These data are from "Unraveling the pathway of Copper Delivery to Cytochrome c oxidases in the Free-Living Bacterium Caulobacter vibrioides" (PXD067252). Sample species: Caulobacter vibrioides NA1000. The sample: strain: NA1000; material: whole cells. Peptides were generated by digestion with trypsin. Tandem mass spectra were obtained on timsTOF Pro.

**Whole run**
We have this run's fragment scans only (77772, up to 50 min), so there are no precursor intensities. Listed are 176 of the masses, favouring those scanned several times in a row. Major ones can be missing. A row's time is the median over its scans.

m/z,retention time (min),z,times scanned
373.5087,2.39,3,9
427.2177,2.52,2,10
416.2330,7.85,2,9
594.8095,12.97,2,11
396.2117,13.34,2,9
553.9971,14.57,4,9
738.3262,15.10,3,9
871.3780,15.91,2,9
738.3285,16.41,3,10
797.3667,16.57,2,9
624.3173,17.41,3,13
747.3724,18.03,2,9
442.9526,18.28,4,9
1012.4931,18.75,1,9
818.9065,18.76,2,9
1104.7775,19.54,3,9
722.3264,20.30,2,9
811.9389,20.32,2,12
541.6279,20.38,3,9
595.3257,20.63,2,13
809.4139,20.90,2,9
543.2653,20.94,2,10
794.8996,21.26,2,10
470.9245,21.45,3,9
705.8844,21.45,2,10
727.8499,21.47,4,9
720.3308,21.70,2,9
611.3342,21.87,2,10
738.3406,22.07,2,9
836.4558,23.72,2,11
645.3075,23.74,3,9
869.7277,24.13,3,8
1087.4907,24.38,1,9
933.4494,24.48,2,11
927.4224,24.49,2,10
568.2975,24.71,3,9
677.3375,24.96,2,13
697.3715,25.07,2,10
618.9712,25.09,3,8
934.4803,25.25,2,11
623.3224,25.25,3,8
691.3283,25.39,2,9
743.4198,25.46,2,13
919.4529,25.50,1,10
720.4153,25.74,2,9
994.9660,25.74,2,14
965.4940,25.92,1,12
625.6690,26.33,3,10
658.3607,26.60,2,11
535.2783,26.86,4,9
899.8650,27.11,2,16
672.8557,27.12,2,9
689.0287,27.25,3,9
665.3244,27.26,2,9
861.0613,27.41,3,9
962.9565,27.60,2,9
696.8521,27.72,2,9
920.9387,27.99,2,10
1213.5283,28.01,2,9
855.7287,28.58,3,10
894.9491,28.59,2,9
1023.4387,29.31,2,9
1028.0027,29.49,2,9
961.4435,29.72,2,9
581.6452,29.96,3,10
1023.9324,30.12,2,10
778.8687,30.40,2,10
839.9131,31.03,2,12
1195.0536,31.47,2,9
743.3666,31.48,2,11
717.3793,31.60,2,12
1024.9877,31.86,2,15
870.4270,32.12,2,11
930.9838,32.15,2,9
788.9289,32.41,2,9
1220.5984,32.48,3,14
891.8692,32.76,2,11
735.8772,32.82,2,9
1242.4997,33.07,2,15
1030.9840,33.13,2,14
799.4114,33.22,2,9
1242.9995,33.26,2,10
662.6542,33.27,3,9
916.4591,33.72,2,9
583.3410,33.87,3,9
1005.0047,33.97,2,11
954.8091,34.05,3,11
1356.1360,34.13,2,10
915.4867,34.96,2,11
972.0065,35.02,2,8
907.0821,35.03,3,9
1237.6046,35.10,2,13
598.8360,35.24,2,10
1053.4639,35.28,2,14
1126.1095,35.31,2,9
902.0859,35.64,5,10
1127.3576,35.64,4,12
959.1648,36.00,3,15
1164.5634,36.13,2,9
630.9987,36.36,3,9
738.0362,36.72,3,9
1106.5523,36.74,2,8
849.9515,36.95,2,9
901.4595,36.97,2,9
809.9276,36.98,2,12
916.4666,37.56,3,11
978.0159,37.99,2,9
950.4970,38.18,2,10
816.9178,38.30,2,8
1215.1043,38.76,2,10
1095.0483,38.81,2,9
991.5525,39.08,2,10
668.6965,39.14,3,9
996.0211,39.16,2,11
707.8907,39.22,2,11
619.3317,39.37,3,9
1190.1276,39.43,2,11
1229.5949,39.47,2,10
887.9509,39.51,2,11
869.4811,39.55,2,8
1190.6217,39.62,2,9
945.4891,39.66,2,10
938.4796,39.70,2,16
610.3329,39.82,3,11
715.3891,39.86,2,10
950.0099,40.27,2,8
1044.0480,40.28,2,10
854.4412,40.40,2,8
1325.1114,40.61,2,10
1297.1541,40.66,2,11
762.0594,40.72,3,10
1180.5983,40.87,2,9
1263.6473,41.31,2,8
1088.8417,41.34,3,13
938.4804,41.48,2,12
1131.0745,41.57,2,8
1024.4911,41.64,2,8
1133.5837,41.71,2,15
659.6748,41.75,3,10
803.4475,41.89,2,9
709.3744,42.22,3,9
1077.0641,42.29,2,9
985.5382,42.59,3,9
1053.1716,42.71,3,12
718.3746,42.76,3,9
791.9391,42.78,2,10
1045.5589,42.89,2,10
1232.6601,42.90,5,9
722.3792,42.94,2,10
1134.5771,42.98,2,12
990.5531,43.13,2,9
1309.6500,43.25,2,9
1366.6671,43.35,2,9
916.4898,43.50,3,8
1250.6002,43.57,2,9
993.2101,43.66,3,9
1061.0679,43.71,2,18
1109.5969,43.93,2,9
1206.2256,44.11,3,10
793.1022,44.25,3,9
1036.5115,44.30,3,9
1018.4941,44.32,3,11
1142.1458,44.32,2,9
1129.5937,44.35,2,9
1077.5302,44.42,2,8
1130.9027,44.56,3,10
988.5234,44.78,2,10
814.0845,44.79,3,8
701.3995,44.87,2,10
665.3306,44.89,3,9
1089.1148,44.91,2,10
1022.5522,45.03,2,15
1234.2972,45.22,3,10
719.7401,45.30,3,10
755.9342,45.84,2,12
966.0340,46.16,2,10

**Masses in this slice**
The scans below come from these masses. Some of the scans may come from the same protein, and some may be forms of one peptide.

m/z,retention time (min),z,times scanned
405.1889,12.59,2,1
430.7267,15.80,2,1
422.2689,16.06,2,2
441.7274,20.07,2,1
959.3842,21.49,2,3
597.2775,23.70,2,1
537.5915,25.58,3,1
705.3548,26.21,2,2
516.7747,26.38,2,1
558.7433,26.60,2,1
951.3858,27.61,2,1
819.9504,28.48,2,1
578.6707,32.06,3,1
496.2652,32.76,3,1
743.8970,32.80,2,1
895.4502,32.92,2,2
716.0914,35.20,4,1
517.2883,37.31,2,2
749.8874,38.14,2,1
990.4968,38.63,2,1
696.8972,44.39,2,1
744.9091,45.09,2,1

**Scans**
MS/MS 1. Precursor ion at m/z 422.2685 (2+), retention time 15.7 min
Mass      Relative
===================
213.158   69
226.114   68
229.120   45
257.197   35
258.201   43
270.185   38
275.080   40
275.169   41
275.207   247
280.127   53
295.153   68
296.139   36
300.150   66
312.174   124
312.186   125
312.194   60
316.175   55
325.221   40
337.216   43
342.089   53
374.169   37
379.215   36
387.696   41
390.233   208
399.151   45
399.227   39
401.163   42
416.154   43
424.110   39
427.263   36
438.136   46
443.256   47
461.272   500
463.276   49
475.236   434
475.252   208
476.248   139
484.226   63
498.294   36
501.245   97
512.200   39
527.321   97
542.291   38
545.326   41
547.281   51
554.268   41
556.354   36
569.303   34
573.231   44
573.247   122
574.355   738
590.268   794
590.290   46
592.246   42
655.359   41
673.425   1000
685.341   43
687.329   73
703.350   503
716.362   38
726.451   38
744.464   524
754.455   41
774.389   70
Matched peaks: y6 673.425, y5 574.355, y7 744.464, y4 461.272, y2 275.207, y3 390.233, int. VL 213.158, y4-18 443.256, y6^2+ 337.216, b3 270.185, y7-18 726.451, y5-18 556.354, y2-18 257.197
Match: VAVLADKK
Est. probability: 0.99
From: ABC transporter ATP-binding protein (CCNA_02404, A0A0H3C8Z9)

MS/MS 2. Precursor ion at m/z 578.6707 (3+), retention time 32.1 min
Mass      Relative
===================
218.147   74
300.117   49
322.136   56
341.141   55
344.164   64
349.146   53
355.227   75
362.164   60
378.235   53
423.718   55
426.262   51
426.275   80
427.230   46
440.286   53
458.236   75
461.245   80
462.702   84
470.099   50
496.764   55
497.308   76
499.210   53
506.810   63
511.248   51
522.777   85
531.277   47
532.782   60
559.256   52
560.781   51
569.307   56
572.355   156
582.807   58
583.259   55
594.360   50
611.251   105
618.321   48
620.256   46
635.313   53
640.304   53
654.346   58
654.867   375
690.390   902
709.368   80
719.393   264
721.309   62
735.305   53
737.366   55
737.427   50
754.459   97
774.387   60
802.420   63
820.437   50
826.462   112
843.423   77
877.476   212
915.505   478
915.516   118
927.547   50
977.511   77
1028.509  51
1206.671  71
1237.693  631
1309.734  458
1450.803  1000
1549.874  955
Matched peaks: y15 1450.803, y16 1549.874, y14^2+ 690.390, y12 1237.693, y13^2+ 654.867, b5 426.275, b6 497.308, y2 218.147, b7 594.360
Match: ALVAAAPERGPELAAVAK
Est. probability: 0.90
From: Chromosome partition protein Smc (smc, B8GZ28)

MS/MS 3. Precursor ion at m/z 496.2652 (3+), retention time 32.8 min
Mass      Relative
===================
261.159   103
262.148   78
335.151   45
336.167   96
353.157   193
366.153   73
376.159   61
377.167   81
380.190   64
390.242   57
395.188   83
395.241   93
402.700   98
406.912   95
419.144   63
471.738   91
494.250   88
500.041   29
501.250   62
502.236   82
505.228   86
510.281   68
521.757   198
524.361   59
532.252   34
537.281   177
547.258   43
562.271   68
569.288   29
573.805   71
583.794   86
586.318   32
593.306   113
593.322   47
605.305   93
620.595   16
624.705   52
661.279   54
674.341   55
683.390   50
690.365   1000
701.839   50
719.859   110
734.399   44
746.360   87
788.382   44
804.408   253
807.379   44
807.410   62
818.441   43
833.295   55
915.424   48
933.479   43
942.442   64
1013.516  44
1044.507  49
Matched peaks: y6 690.365, y7 804.408, y9^2+ 521.757, int. THN 353.157, y5 593.306, b2 261.159, y7^2+ 402.700, y11-17^2+ 605.305, y2 262.148, y3-17 376.159, b6 683.390, y10-18^2+ 569.288
Match: FIAITHNPVTMSR
Est. probability: 0.99
From: Chromosome partition protein Smc (smc, B8GZ28)

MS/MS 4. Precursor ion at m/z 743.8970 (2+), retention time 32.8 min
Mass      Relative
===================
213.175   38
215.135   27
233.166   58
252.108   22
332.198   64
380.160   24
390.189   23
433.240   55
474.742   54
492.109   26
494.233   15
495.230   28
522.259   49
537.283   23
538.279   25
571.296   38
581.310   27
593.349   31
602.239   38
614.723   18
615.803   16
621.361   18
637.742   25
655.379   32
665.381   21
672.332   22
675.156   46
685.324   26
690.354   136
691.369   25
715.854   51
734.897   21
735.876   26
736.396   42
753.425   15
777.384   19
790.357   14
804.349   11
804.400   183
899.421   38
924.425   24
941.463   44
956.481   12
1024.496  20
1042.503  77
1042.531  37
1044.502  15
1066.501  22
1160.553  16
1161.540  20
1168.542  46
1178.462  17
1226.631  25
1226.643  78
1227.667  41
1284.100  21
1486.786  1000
Matched peaks: precursor 1486.786, y7 804.400, y6 690.354, y9 1042.503, b3 332.198, a2 233.166, y8 941.463, y11 1226.631, y8-17 924.425, b6-18 665.381, precursor-18^2+ 734.897, y9-18 1024.496, y4 494.233
Match: FIAITHNPVTMSR
Est. probability: 0.99
From: Chromosome partition protein Smc (smc, B8GZ28)

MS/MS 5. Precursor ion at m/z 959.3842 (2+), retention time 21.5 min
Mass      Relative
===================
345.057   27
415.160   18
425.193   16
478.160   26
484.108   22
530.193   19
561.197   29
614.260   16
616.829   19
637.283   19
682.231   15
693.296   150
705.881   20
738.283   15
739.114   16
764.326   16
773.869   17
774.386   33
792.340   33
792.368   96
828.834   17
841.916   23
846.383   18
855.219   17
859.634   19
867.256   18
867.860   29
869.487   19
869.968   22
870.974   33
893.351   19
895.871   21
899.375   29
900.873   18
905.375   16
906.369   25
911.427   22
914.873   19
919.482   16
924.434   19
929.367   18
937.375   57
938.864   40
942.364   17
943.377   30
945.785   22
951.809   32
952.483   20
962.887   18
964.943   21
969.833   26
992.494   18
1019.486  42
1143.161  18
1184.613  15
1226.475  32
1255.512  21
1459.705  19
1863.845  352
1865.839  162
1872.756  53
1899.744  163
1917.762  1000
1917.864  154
Matched peaks: precursor 1917.762, y6 693.296, y7 792.368, y10 1019.486, b6-18 561.197, b5 478.160, y17-17^2+ 893.351, y15-18^2+ 828.834, y14^2+ 764.326
Match: DAGM(ox)STC(cam)C(cam)GGIVGM(ox)GEQR
Est. probability: 0.90
From: Biotin synthase (bioB, B8H640)

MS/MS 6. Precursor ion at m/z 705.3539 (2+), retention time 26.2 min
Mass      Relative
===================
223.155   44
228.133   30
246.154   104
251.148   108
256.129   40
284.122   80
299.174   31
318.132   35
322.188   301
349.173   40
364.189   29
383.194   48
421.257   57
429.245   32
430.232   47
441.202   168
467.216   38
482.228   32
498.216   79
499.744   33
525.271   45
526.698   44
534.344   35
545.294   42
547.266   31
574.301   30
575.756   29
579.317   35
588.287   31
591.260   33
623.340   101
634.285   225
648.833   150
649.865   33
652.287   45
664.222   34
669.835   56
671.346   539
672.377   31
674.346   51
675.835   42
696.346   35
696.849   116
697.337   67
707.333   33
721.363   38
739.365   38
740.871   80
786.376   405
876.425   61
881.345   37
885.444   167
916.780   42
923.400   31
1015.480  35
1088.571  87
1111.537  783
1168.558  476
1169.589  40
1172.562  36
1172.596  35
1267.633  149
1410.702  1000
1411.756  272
Matched peaks: y11 1111.537, y7 671.346, y12 1168.558, y8 786.376, int. PEVD 441.202, y9 885.444, y13 1267.633, precursor-17^2+ 696.849, y2 246.154, y14^2+ 669.835, int. VGPE 383.194, b6 525.271, b8-18 721.363, b8 739.365, precursor-18^2+ 696.346, b4 299.174, y11-18^2+ 547.266, int. AVG 228.133, y6 574.301
Match: AAVGPEVDPAAADAR
Est. probability: 0.99
From: Chromosome partition protein Smc (smc, B8GZ28)

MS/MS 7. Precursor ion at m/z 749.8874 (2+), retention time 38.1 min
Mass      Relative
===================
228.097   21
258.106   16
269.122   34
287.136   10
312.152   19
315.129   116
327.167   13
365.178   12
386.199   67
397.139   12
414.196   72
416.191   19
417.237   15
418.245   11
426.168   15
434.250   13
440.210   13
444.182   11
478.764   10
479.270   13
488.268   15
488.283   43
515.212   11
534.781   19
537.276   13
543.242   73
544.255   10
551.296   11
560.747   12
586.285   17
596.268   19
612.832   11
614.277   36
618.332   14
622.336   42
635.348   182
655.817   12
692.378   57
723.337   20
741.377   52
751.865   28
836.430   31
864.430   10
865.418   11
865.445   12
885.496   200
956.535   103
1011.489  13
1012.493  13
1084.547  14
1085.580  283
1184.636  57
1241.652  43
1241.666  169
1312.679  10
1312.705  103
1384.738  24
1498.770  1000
Matched peaks: precursor 1498.770, y9 1085.580, y7 885.496, y5 635.348, y11 1241.666, b4 315.129, y8 956.535, y12 1312.705, b6 543.242, b5 414.196, y10 1184.636, y13^2+ 692.378, precursor-17^2+ 741.377, y4 488.283, b7 614.277, a9 836.430, b7-18 596.268, y9-17^2+ 534.781, a7 586.285, b3 258.106, y5-17 618.332, b10 iso1 1012.493, b10 1011.489, y7-18^2+ 434.250, y11-17^2+ 612.832, b9 864.430, y2-17 287.136, y8^2+ 478.764
Match: DAAGVEAHLFALER
Est. probability: 0.99
From: Chromosome partition protein Smc (smc, B8GZ28)

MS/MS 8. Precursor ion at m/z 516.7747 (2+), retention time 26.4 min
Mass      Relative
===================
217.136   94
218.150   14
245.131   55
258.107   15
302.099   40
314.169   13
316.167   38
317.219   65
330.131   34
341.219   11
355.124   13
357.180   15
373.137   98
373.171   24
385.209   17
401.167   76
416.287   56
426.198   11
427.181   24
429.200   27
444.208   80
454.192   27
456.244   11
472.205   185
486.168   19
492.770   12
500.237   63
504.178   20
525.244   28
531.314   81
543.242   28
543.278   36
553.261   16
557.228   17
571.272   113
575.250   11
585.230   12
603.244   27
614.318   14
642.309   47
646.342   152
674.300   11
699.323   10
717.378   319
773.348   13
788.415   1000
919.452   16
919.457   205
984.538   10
Matched peaks: y8 788.415, y7 717.378, y9 919.457, y6 646.342, int. AADD 373.137, a2 217.136, y5 531.314, int. ADDV 401.167, y3 317.219, y4 416.287, b2 245.131, int. ADD 302.099, b3 316.167, int. DDV 330.131, int. DDVV 429.200, int. DVVA 385.209, int. AAD 258.107, y2 218.150, int. DVV 314.169
Match: LMAADDVVAK
Est. probability: 0.99
From: Biotin synthase (bioB, B8H640)

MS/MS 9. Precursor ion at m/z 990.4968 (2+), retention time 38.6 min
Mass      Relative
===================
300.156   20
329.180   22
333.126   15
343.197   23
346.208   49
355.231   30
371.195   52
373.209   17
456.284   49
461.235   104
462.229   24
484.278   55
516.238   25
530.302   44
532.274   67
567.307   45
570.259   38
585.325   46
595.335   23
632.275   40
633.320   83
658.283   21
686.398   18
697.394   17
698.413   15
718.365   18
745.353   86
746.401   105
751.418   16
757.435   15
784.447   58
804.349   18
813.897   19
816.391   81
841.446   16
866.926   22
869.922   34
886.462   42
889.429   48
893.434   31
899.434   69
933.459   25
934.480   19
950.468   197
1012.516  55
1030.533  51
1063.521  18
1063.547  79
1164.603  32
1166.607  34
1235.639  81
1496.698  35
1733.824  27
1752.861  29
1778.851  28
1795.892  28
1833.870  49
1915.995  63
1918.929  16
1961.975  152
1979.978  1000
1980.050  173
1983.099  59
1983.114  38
Matched peaks: precursor 1979.978, y9 950.468, y7 746.401, y4 461.235, b7 745.353, y6 633.320, y12 1235.639, b8 816.391, y10 1063.547, b9-18 899.434, y5 532.274, b10-18 1012.516, b5 484.278, b10 1030.533, a5 456.284, y3 346.208, b18 1833.870, y17-18^2+ 889.429, b6 585.325, b6-18 567.307, y9-64 886.462, y14 1496.698, y16^2+ 869.922, y11 1164.603, y8 893.434, b4 355.231, y17-17 1778.851, int. ATLG 343.197, y3-17 329.180, int. GLE 300.156
Match: ALGLETC(cam)ATLGM(ox)LTADQAK
Est. probability: 0.99
From: Biotin synthase (bioB, B8H640)

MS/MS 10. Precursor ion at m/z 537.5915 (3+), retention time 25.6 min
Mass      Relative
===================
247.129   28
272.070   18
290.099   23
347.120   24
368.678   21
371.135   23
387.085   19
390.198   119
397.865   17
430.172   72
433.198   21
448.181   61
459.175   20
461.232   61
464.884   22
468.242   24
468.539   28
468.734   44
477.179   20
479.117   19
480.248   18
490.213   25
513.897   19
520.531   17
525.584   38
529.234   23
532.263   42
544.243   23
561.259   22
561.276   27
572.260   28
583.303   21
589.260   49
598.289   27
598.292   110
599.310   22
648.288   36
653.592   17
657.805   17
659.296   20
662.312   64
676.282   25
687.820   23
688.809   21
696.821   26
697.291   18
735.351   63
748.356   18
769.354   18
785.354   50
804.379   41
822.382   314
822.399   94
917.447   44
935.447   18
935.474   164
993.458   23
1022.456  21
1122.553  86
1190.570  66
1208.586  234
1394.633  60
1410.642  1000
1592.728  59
Matched peaks: y13 1410.642, y8 822.382, y11 1208.586, y9 935.474, y4 390.198, y6 598.292, y11-18 1190.570, y12^2+ 662.312, y7 735.351, y5 461.232, y9-18 917.447, y8-18 804.379, y10^2+ 561.276, y13-18^2+ 696.821, b5 490.213, b6 676.282, y9^2+ 468.242, int. SDS 290.099, b13-18^2+ 659.296
Match: SISDSWLSHHAGGEK
Est. probability: 0.99
From: Oxacillin resistance-associated protein fmtC (CCNA_02127, A0A0H3C9V2)

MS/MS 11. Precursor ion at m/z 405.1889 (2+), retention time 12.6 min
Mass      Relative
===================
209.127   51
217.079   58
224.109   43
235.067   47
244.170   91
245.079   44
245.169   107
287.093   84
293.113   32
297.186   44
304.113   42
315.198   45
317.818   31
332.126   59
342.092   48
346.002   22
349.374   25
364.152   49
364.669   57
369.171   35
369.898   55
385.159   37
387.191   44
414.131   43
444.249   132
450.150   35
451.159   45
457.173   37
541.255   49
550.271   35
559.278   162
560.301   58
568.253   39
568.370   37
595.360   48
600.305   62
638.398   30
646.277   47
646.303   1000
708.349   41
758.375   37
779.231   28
Matched peaks: y6 646.303, y5 559.278, y4 444.249, y2 244.170, y5-18 541.255, y3 315.198, int. DE 245.079
Match: YSDEAPK
Est. probability: 0.99
From: Oxacillin resistance-associated protein fmtC (CCNA_02127, A0A0H3C9V2)

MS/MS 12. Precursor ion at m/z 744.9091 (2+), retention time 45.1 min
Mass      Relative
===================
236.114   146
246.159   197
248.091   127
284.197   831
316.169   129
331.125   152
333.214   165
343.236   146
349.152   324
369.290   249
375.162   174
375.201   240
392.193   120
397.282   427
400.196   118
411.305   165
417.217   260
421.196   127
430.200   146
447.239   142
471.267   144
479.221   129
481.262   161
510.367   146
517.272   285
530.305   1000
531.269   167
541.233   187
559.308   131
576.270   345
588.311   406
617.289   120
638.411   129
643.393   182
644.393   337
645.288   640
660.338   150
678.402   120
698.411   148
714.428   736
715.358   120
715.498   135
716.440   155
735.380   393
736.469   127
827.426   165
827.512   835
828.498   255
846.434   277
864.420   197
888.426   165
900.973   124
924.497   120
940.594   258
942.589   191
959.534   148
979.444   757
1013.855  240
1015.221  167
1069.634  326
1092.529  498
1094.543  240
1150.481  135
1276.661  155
Matched peaks: b3 284.197, y9 979.444, y10 1092.529, b4 397.282, y6 588.311, y7 735.380, y5 517.272, y3 375.201, y2 246.159, y8 864.420, y12 1276.661, b5 510.367
Match: LVALLDEFAAAEAR
Est. probability: 0.99
From: Chromosome partition protein Smc (smc, B8GZ28)
Probable co-eluting peptide: ANAYELLALINQR, charge 2, m/z 744.92; its peaks: y4 530.305, y5 643.393, y6 714.428, y7 827.512, b8 846.434, y8 940.594, y9 1069.634

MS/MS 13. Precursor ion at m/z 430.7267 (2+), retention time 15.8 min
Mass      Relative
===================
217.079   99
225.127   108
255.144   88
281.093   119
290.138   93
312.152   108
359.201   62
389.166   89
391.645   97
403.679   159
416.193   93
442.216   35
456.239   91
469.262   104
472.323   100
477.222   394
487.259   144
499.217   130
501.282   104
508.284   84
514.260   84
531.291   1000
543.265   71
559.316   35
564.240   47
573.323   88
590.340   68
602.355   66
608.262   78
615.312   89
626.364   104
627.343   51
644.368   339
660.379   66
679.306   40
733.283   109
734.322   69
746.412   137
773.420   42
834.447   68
Matched peaks: y5 531.291, y6 644.368, b3-18 312.152, y6-18 626.364, b2 217.079, y2-17 255.144, y5-17 514.260, y3 359.201, y6-17 627.343, y7 773.420
Match: SEITASPR
Est. probability: 0.99
From: Biotin synthase (bioB, B8H640)

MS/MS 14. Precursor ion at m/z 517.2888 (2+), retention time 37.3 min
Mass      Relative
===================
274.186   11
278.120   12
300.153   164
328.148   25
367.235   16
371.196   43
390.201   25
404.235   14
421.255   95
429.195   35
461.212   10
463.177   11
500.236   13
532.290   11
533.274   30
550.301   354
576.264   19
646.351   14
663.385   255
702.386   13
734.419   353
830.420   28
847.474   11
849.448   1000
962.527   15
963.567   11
Matched peaks: y7 849.448, y4 550.301, y6 734.419, y5 663.385, b3 300.153, y3 421.255, b4 371.196, int. DAIE 429.195, y4-17 533.274, int. IEF 390.201, y8 962.527, y3-17 404.235, y5-17 646.351, y2 274.186, y4-18 532.290
Match: AIDAIEFVR
Est. probability: 0.99
From: Biotin synthase (bioB, B8H640)

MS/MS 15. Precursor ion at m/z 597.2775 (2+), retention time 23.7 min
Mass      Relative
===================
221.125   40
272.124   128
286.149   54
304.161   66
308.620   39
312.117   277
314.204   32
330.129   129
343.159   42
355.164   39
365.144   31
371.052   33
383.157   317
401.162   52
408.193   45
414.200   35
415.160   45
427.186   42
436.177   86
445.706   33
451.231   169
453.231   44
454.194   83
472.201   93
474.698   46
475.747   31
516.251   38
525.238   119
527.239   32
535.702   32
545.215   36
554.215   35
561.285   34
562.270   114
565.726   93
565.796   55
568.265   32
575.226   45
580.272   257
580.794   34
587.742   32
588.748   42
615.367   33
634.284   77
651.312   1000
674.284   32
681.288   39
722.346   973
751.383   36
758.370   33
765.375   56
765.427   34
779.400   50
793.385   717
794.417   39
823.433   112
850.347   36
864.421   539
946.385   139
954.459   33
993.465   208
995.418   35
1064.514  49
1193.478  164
Matched peaks: y5 651.312, y6 722.346, y7 793.385, y8 864.421, b4-18 383.157, b3-18 312.117, y4 580.272, y9 993.465, y3 451.231, b3 330.129, int. AEA 272.124, b6-18 525.238, b5 472.201, b5-18 454.194, y5-17 634.284, y2 304.161, y2-18 286.149, b4 401.162, y10 1064.514, int. AEAA 343.159
Match: EAEAAAAEFER
Est. probability: 0.99
From: Chromosome partition protein Smc (smc, B8GZ28)

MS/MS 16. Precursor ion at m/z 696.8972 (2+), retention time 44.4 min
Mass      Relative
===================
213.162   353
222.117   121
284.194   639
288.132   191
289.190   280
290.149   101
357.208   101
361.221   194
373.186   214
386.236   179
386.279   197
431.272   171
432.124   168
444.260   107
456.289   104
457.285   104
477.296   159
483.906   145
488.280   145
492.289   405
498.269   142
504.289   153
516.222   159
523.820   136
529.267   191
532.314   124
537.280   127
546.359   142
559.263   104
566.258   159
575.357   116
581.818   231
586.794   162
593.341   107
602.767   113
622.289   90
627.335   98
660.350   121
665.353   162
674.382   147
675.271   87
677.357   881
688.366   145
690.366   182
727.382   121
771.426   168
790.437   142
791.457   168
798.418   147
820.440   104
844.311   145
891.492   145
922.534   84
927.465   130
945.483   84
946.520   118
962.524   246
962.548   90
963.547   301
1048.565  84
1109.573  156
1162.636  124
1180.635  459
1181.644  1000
Matched peaks: y6 677.357, b3 284.194, y11 1180.635, b2 213.162, y3 289.190, y9 962.524, y11-18^2+ 581.818, b4 431.272, y8 891.492, y7 790.437, y11-18 1162.636, int. AFA 290.149
Match: IVAFATLWTTAAK
Est. probability: 0.99
From: Oxacillin resistance-associated protein fmtC (CCNA_02127, A0A0H3C9V2)

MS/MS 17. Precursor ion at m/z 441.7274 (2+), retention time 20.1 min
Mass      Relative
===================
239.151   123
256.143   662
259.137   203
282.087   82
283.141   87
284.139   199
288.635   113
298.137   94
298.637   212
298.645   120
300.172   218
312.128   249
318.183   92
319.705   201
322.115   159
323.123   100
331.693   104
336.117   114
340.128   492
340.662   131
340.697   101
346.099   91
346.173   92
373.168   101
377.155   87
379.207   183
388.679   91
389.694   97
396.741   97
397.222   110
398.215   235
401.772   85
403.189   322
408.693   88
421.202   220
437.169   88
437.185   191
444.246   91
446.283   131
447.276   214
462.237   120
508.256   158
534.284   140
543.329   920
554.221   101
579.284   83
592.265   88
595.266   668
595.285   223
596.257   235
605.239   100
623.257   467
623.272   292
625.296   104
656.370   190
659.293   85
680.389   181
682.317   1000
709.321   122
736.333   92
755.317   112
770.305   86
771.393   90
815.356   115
Matched peaks: y4 543.329, a5 595.266, b3 340.128, b5 623.257, b5^2+ 312.128, y6^2+ 398.215, int. HPW 421.202, b4 437.185, y5 680.389, b3-18 322.115, int. HPWI 534.284, y3 446.283, int. PWI 397.222, y5^2+ 340.697, b5-18 605.239, y6-17^2+ 389.694, b6 736.333
Match: SDHPWIK
Est. probability: 0.99
From: ABC transporter ATP-binding protein (CCNA_02404, A0A0H3C8Z9)

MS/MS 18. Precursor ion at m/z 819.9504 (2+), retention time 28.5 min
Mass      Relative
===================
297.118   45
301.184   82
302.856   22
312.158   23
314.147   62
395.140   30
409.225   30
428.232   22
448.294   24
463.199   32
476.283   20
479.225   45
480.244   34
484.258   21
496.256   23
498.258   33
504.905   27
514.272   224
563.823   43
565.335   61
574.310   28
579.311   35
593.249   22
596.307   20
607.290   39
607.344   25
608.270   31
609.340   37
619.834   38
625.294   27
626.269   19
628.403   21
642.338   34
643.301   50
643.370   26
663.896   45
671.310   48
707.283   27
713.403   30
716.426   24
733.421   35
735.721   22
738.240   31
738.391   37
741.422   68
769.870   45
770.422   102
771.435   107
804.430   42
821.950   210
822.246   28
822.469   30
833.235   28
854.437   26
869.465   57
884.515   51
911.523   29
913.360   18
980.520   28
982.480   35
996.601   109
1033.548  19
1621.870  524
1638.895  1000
Matched peaks: precursor 1638.895, b5 514.272, y9 996.601, y7 770.422, b3 314.147, b8 869.465, b6 643.301, b3-17 297.118, b7-18 738.391, b4-18 409.225, y6 713.403, b10-17 980.520, b6-18 625.294, b5-18 496.256, b6-17 626.269
Match: QGQISELIGAKPQNR
Est. probability: 0.90
From: Chromosome partition protein Smc (smc, B8GZ28)

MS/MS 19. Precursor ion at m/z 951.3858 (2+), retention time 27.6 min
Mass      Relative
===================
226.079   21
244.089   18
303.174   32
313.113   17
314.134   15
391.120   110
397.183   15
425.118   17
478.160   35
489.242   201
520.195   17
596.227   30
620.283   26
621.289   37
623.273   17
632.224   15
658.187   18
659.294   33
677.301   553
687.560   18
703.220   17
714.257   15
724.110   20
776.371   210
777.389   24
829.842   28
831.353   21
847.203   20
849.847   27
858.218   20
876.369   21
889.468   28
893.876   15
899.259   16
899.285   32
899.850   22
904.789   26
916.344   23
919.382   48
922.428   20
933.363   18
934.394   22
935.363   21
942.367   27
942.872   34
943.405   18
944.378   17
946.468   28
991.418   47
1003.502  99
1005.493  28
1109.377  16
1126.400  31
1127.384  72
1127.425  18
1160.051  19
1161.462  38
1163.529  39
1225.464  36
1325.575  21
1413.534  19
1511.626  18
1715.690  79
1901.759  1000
Relative to scan 5, this peptide measures about 16.00 Da lighter. Shared peaks include that scan's b5. Moved by the same mass: that scan's y6 to 677.301, y7 to 776.371, y10 to 1003.502.
Matched peaks: precursor 1901.759, y6 677.301, y7 776.371, y4 489.242, y10 1003.502, y16 1715.690, precursor-64^2+ 919.382, y11 1163.529, b12-64 1161.462, b12 1225.464, b5 478.160, precursor-17^2+ 942.872, y6-18 659.294, y2 303.174, b11 1126.400, y15^2+ 829.842, y9 946.468, y8 889.468, y16-17^2+ 849.847, precursor-18^2+ 942.367, y5 620.283, b3-18 226.079, b14 1413.534, y14 1511.626, b3 244.089, b8 899.259, y17^2+ 893.876
Match: DAGM(ox)STC(cam)C(cam)GGIVGMGEQR
Est. probability: 0.99
From: Biotin synthase (bioB, B8H640)

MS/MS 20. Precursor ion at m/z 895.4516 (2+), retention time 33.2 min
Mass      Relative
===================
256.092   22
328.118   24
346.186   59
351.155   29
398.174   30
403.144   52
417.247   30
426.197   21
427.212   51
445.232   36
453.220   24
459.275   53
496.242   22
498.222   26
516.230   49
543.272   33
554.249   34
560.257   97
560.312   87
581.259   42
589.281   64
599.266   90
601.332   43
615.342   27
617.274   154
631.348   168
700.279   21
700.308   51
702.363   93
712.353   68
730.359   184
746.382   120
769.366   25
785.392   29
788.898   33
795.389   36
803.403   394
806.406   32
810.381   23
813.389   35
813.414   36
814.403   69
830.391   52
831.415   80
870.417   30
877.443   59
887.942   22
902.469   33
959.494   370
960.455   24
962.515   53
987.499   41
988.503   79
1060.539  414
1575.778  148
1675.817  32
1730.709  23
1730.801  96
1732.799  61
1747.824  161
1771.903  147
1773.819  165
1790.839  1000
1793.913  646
Matched peaks: y11 1060.539, y8 803.403, y10 959.494, b7 730.359, y6 631.348, b6 617.274, y16 1575.778, y7 746.382, b5 560.257, a7 702.363, b6-18 599.266, y5 560.312, b8 831.415, b7-18 712.353, a6 589.281, y3 346.186, y4 459.275, int. TEDG 403.144, y17-17^2+ 830.391, b4-18 427.212, b10 987.499, b4 445.232, b8-18 813.389, y9 902.469, b9-18 870.417, y8-18 785.392
Match: ITTEDGITGVGDATLNGR
Est. probability: 0.99
From: D-mannonate dehydratase CC0532 (CC_0532, Q9AAR4)

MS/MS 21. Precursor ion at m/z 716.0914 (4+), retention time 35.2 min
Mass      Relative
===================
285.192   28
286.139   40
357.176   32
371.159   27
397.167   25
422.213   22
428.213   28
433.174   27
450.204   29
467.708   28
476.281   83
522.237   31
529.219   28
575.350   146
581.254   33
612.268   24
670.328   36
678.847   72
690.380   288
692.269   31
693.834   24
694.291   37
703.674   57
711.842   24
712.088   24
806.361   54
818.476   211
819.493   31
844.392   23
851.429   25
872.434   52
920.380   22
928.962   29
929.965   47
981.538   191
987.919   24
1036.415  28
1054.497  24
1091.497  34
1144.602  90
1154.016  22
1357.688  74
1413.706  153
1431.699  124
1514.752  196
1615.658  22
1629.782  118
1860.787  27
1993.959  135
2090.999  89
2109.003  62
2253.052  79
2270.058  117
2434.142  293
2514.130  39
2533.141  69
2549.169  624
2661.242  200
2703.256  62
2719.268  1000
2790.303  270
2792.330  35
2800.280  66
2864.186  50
Matched peaks: y23 2719.268, y21 2549.169, y20 2434.142, y6 690.380, y24 2790.303, y7 818.476, y13 1514.752, y8 981.538, y12 1413.706, y5 575.350, y17 1993.959, y14 1629.782, y9 1144.602, y18-17 2090.999, y4 476.281, y19-18 2253.052, y11^2+ 678.847, int. GLD 286.139, y11-17^2+ 670.328, int. AGLD 357.176, y16^2+ 928.962, int. YNHN 529.219, b5 428.213, int. GPDY 433.174, int. DTGP 371.159, precursor-17^4+ 711.842, y18^2+ 1054.497, precursor-17^4+ iso1 712.088
Match: AAGLDYYNHNLDTGPDYYKDVVTTR
Est. probability: 0.99
From: Biotin synthase (bioB, B8H640)

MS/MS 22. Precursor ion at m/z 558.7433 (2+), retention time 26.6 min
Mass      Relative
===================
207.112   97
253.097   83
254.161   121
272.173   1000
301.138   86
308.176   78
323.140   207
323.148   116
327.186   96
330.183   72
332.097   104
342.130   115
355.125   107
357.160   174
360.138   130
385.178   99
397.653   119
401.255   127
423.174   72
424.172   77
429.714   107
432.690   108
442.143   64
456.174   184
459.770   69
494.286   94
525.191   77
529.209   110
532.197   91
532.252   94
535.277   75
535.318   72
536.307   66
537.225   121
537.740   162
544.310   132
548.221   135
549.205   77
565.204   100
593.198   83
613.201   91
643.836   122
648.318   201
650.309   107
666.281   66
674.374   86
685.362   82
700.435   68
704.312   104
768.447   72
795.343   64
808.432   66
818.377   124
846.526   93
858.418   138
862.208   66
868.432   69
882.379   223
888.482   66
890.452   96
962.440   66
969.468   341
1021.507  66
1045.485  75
Matched peaks: y2 272.173, y8 882.379, y6 648.318, y8-64 818.377, y2-18 254.161, y8-18^2+ 432.690, b6-18 565.204, a2 207.112, y7 795.343
Match: SFSM(ox)GGFDPR
Est. probability: 0.90
From: Oxacillin resistance-associated protein fmtC (CCNA_02127, A0A0H3C9V2)

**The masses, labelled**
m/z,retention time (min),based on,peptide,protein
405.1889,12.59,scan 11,YSDEAPK,Oxacillin resistance-associated protein fmtC (A0A0H3C9V2)
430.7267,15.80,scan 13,SEITASPR,bioB
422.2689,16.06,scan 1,VAVLADKK,ABC transporter ATP-binding protein (A0A0H3C8Z9)
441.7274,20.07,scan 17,SDHPWIK,ABC transporter ATP-binding protein (A0A0H3C8Z9)
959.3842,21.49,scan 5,DAGM(ox)STC(cam)C(cam)GGIVGM(ox)GEQR,bioB
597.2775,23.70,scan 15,EAEAAAAEFER,smc
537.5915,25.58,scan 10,SISDSWLSHHAGGEK,Oxacillin resistance-associated protein fmtC (A0A0H3C9V2)
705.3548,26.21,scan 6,AAVGPEVDPAAADAR,smc
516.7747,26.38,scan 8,LMAADDVVAK,bioB
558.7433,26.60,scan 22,SFSM(ox)GGFDPR,Oxacillin resistance-associated protein fmtC (A0A0H3C9V2)
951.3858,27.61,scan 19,DAGM(ox)STC(cam)C(cam)GGIVGMGEQR,bioB
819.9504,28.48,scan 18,QGQISELIGAKPQNR,smc
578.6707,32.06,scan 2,ALVAAAPERGPELAAVAK,smc
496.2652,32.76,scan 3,FIAITHNPVTMSR,smc
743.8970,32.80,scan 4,FIAITHNPVTMSR,smc
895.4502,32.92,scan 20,ITTEDGITGVGDATLNGR,CC_0532
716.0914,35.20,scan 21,AAGLDYYNHNLDTGPDYYKDVVTTR,bioB
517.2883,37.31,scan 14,AIDAIEFVR,bioB
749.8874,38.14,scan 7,DAAGVEAHLFALER,smc
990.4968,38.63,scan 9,ALGLETC(cam)ATLGM(ox)LTADQAK,bioB
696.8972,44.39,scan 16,IVAFATLWTTAAK,Oxacillin resistance-associated protein fmtC (A0A0H3C9V2)
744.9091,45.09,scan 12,LVALLDEFAAAEAR,smc

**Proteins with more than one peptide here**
- Scans 1 and 17: 2 peptides of ABC transporter ATP-binding protein (CCNA_02404, A0A0H3C8Z9). These scans cover residues 228-235 and 248-254 of its 278 residues.
- Scans 2, 3, 4, 6, 7, 12, 15 and 18: 7 peptides of Chromosome partition protein Smc (smc, B8GZ28). These scans cover residues 146-160, 306-316, 354-371, 427-441, 828-841, 923-936 and 1104-1116 of its 1147 residues.
- Scans 5, 8, 9, 13, 14, 19 and 21: 6 peptides of Biotin synthase (bioB, B8H640). These scans cover residues 2-9, 80-89, 127-145, 149-173, 187-204 and 247-255 of its 341 residues.
- Scans 10, 11, 16 and 22: 4 peptides of Oxacillin resistance-associated protein fmtC (CCNA_02127, A0A0H3C9V2). These scans cover residues 369-393, 409-421 and 431-437 of its 553 residues.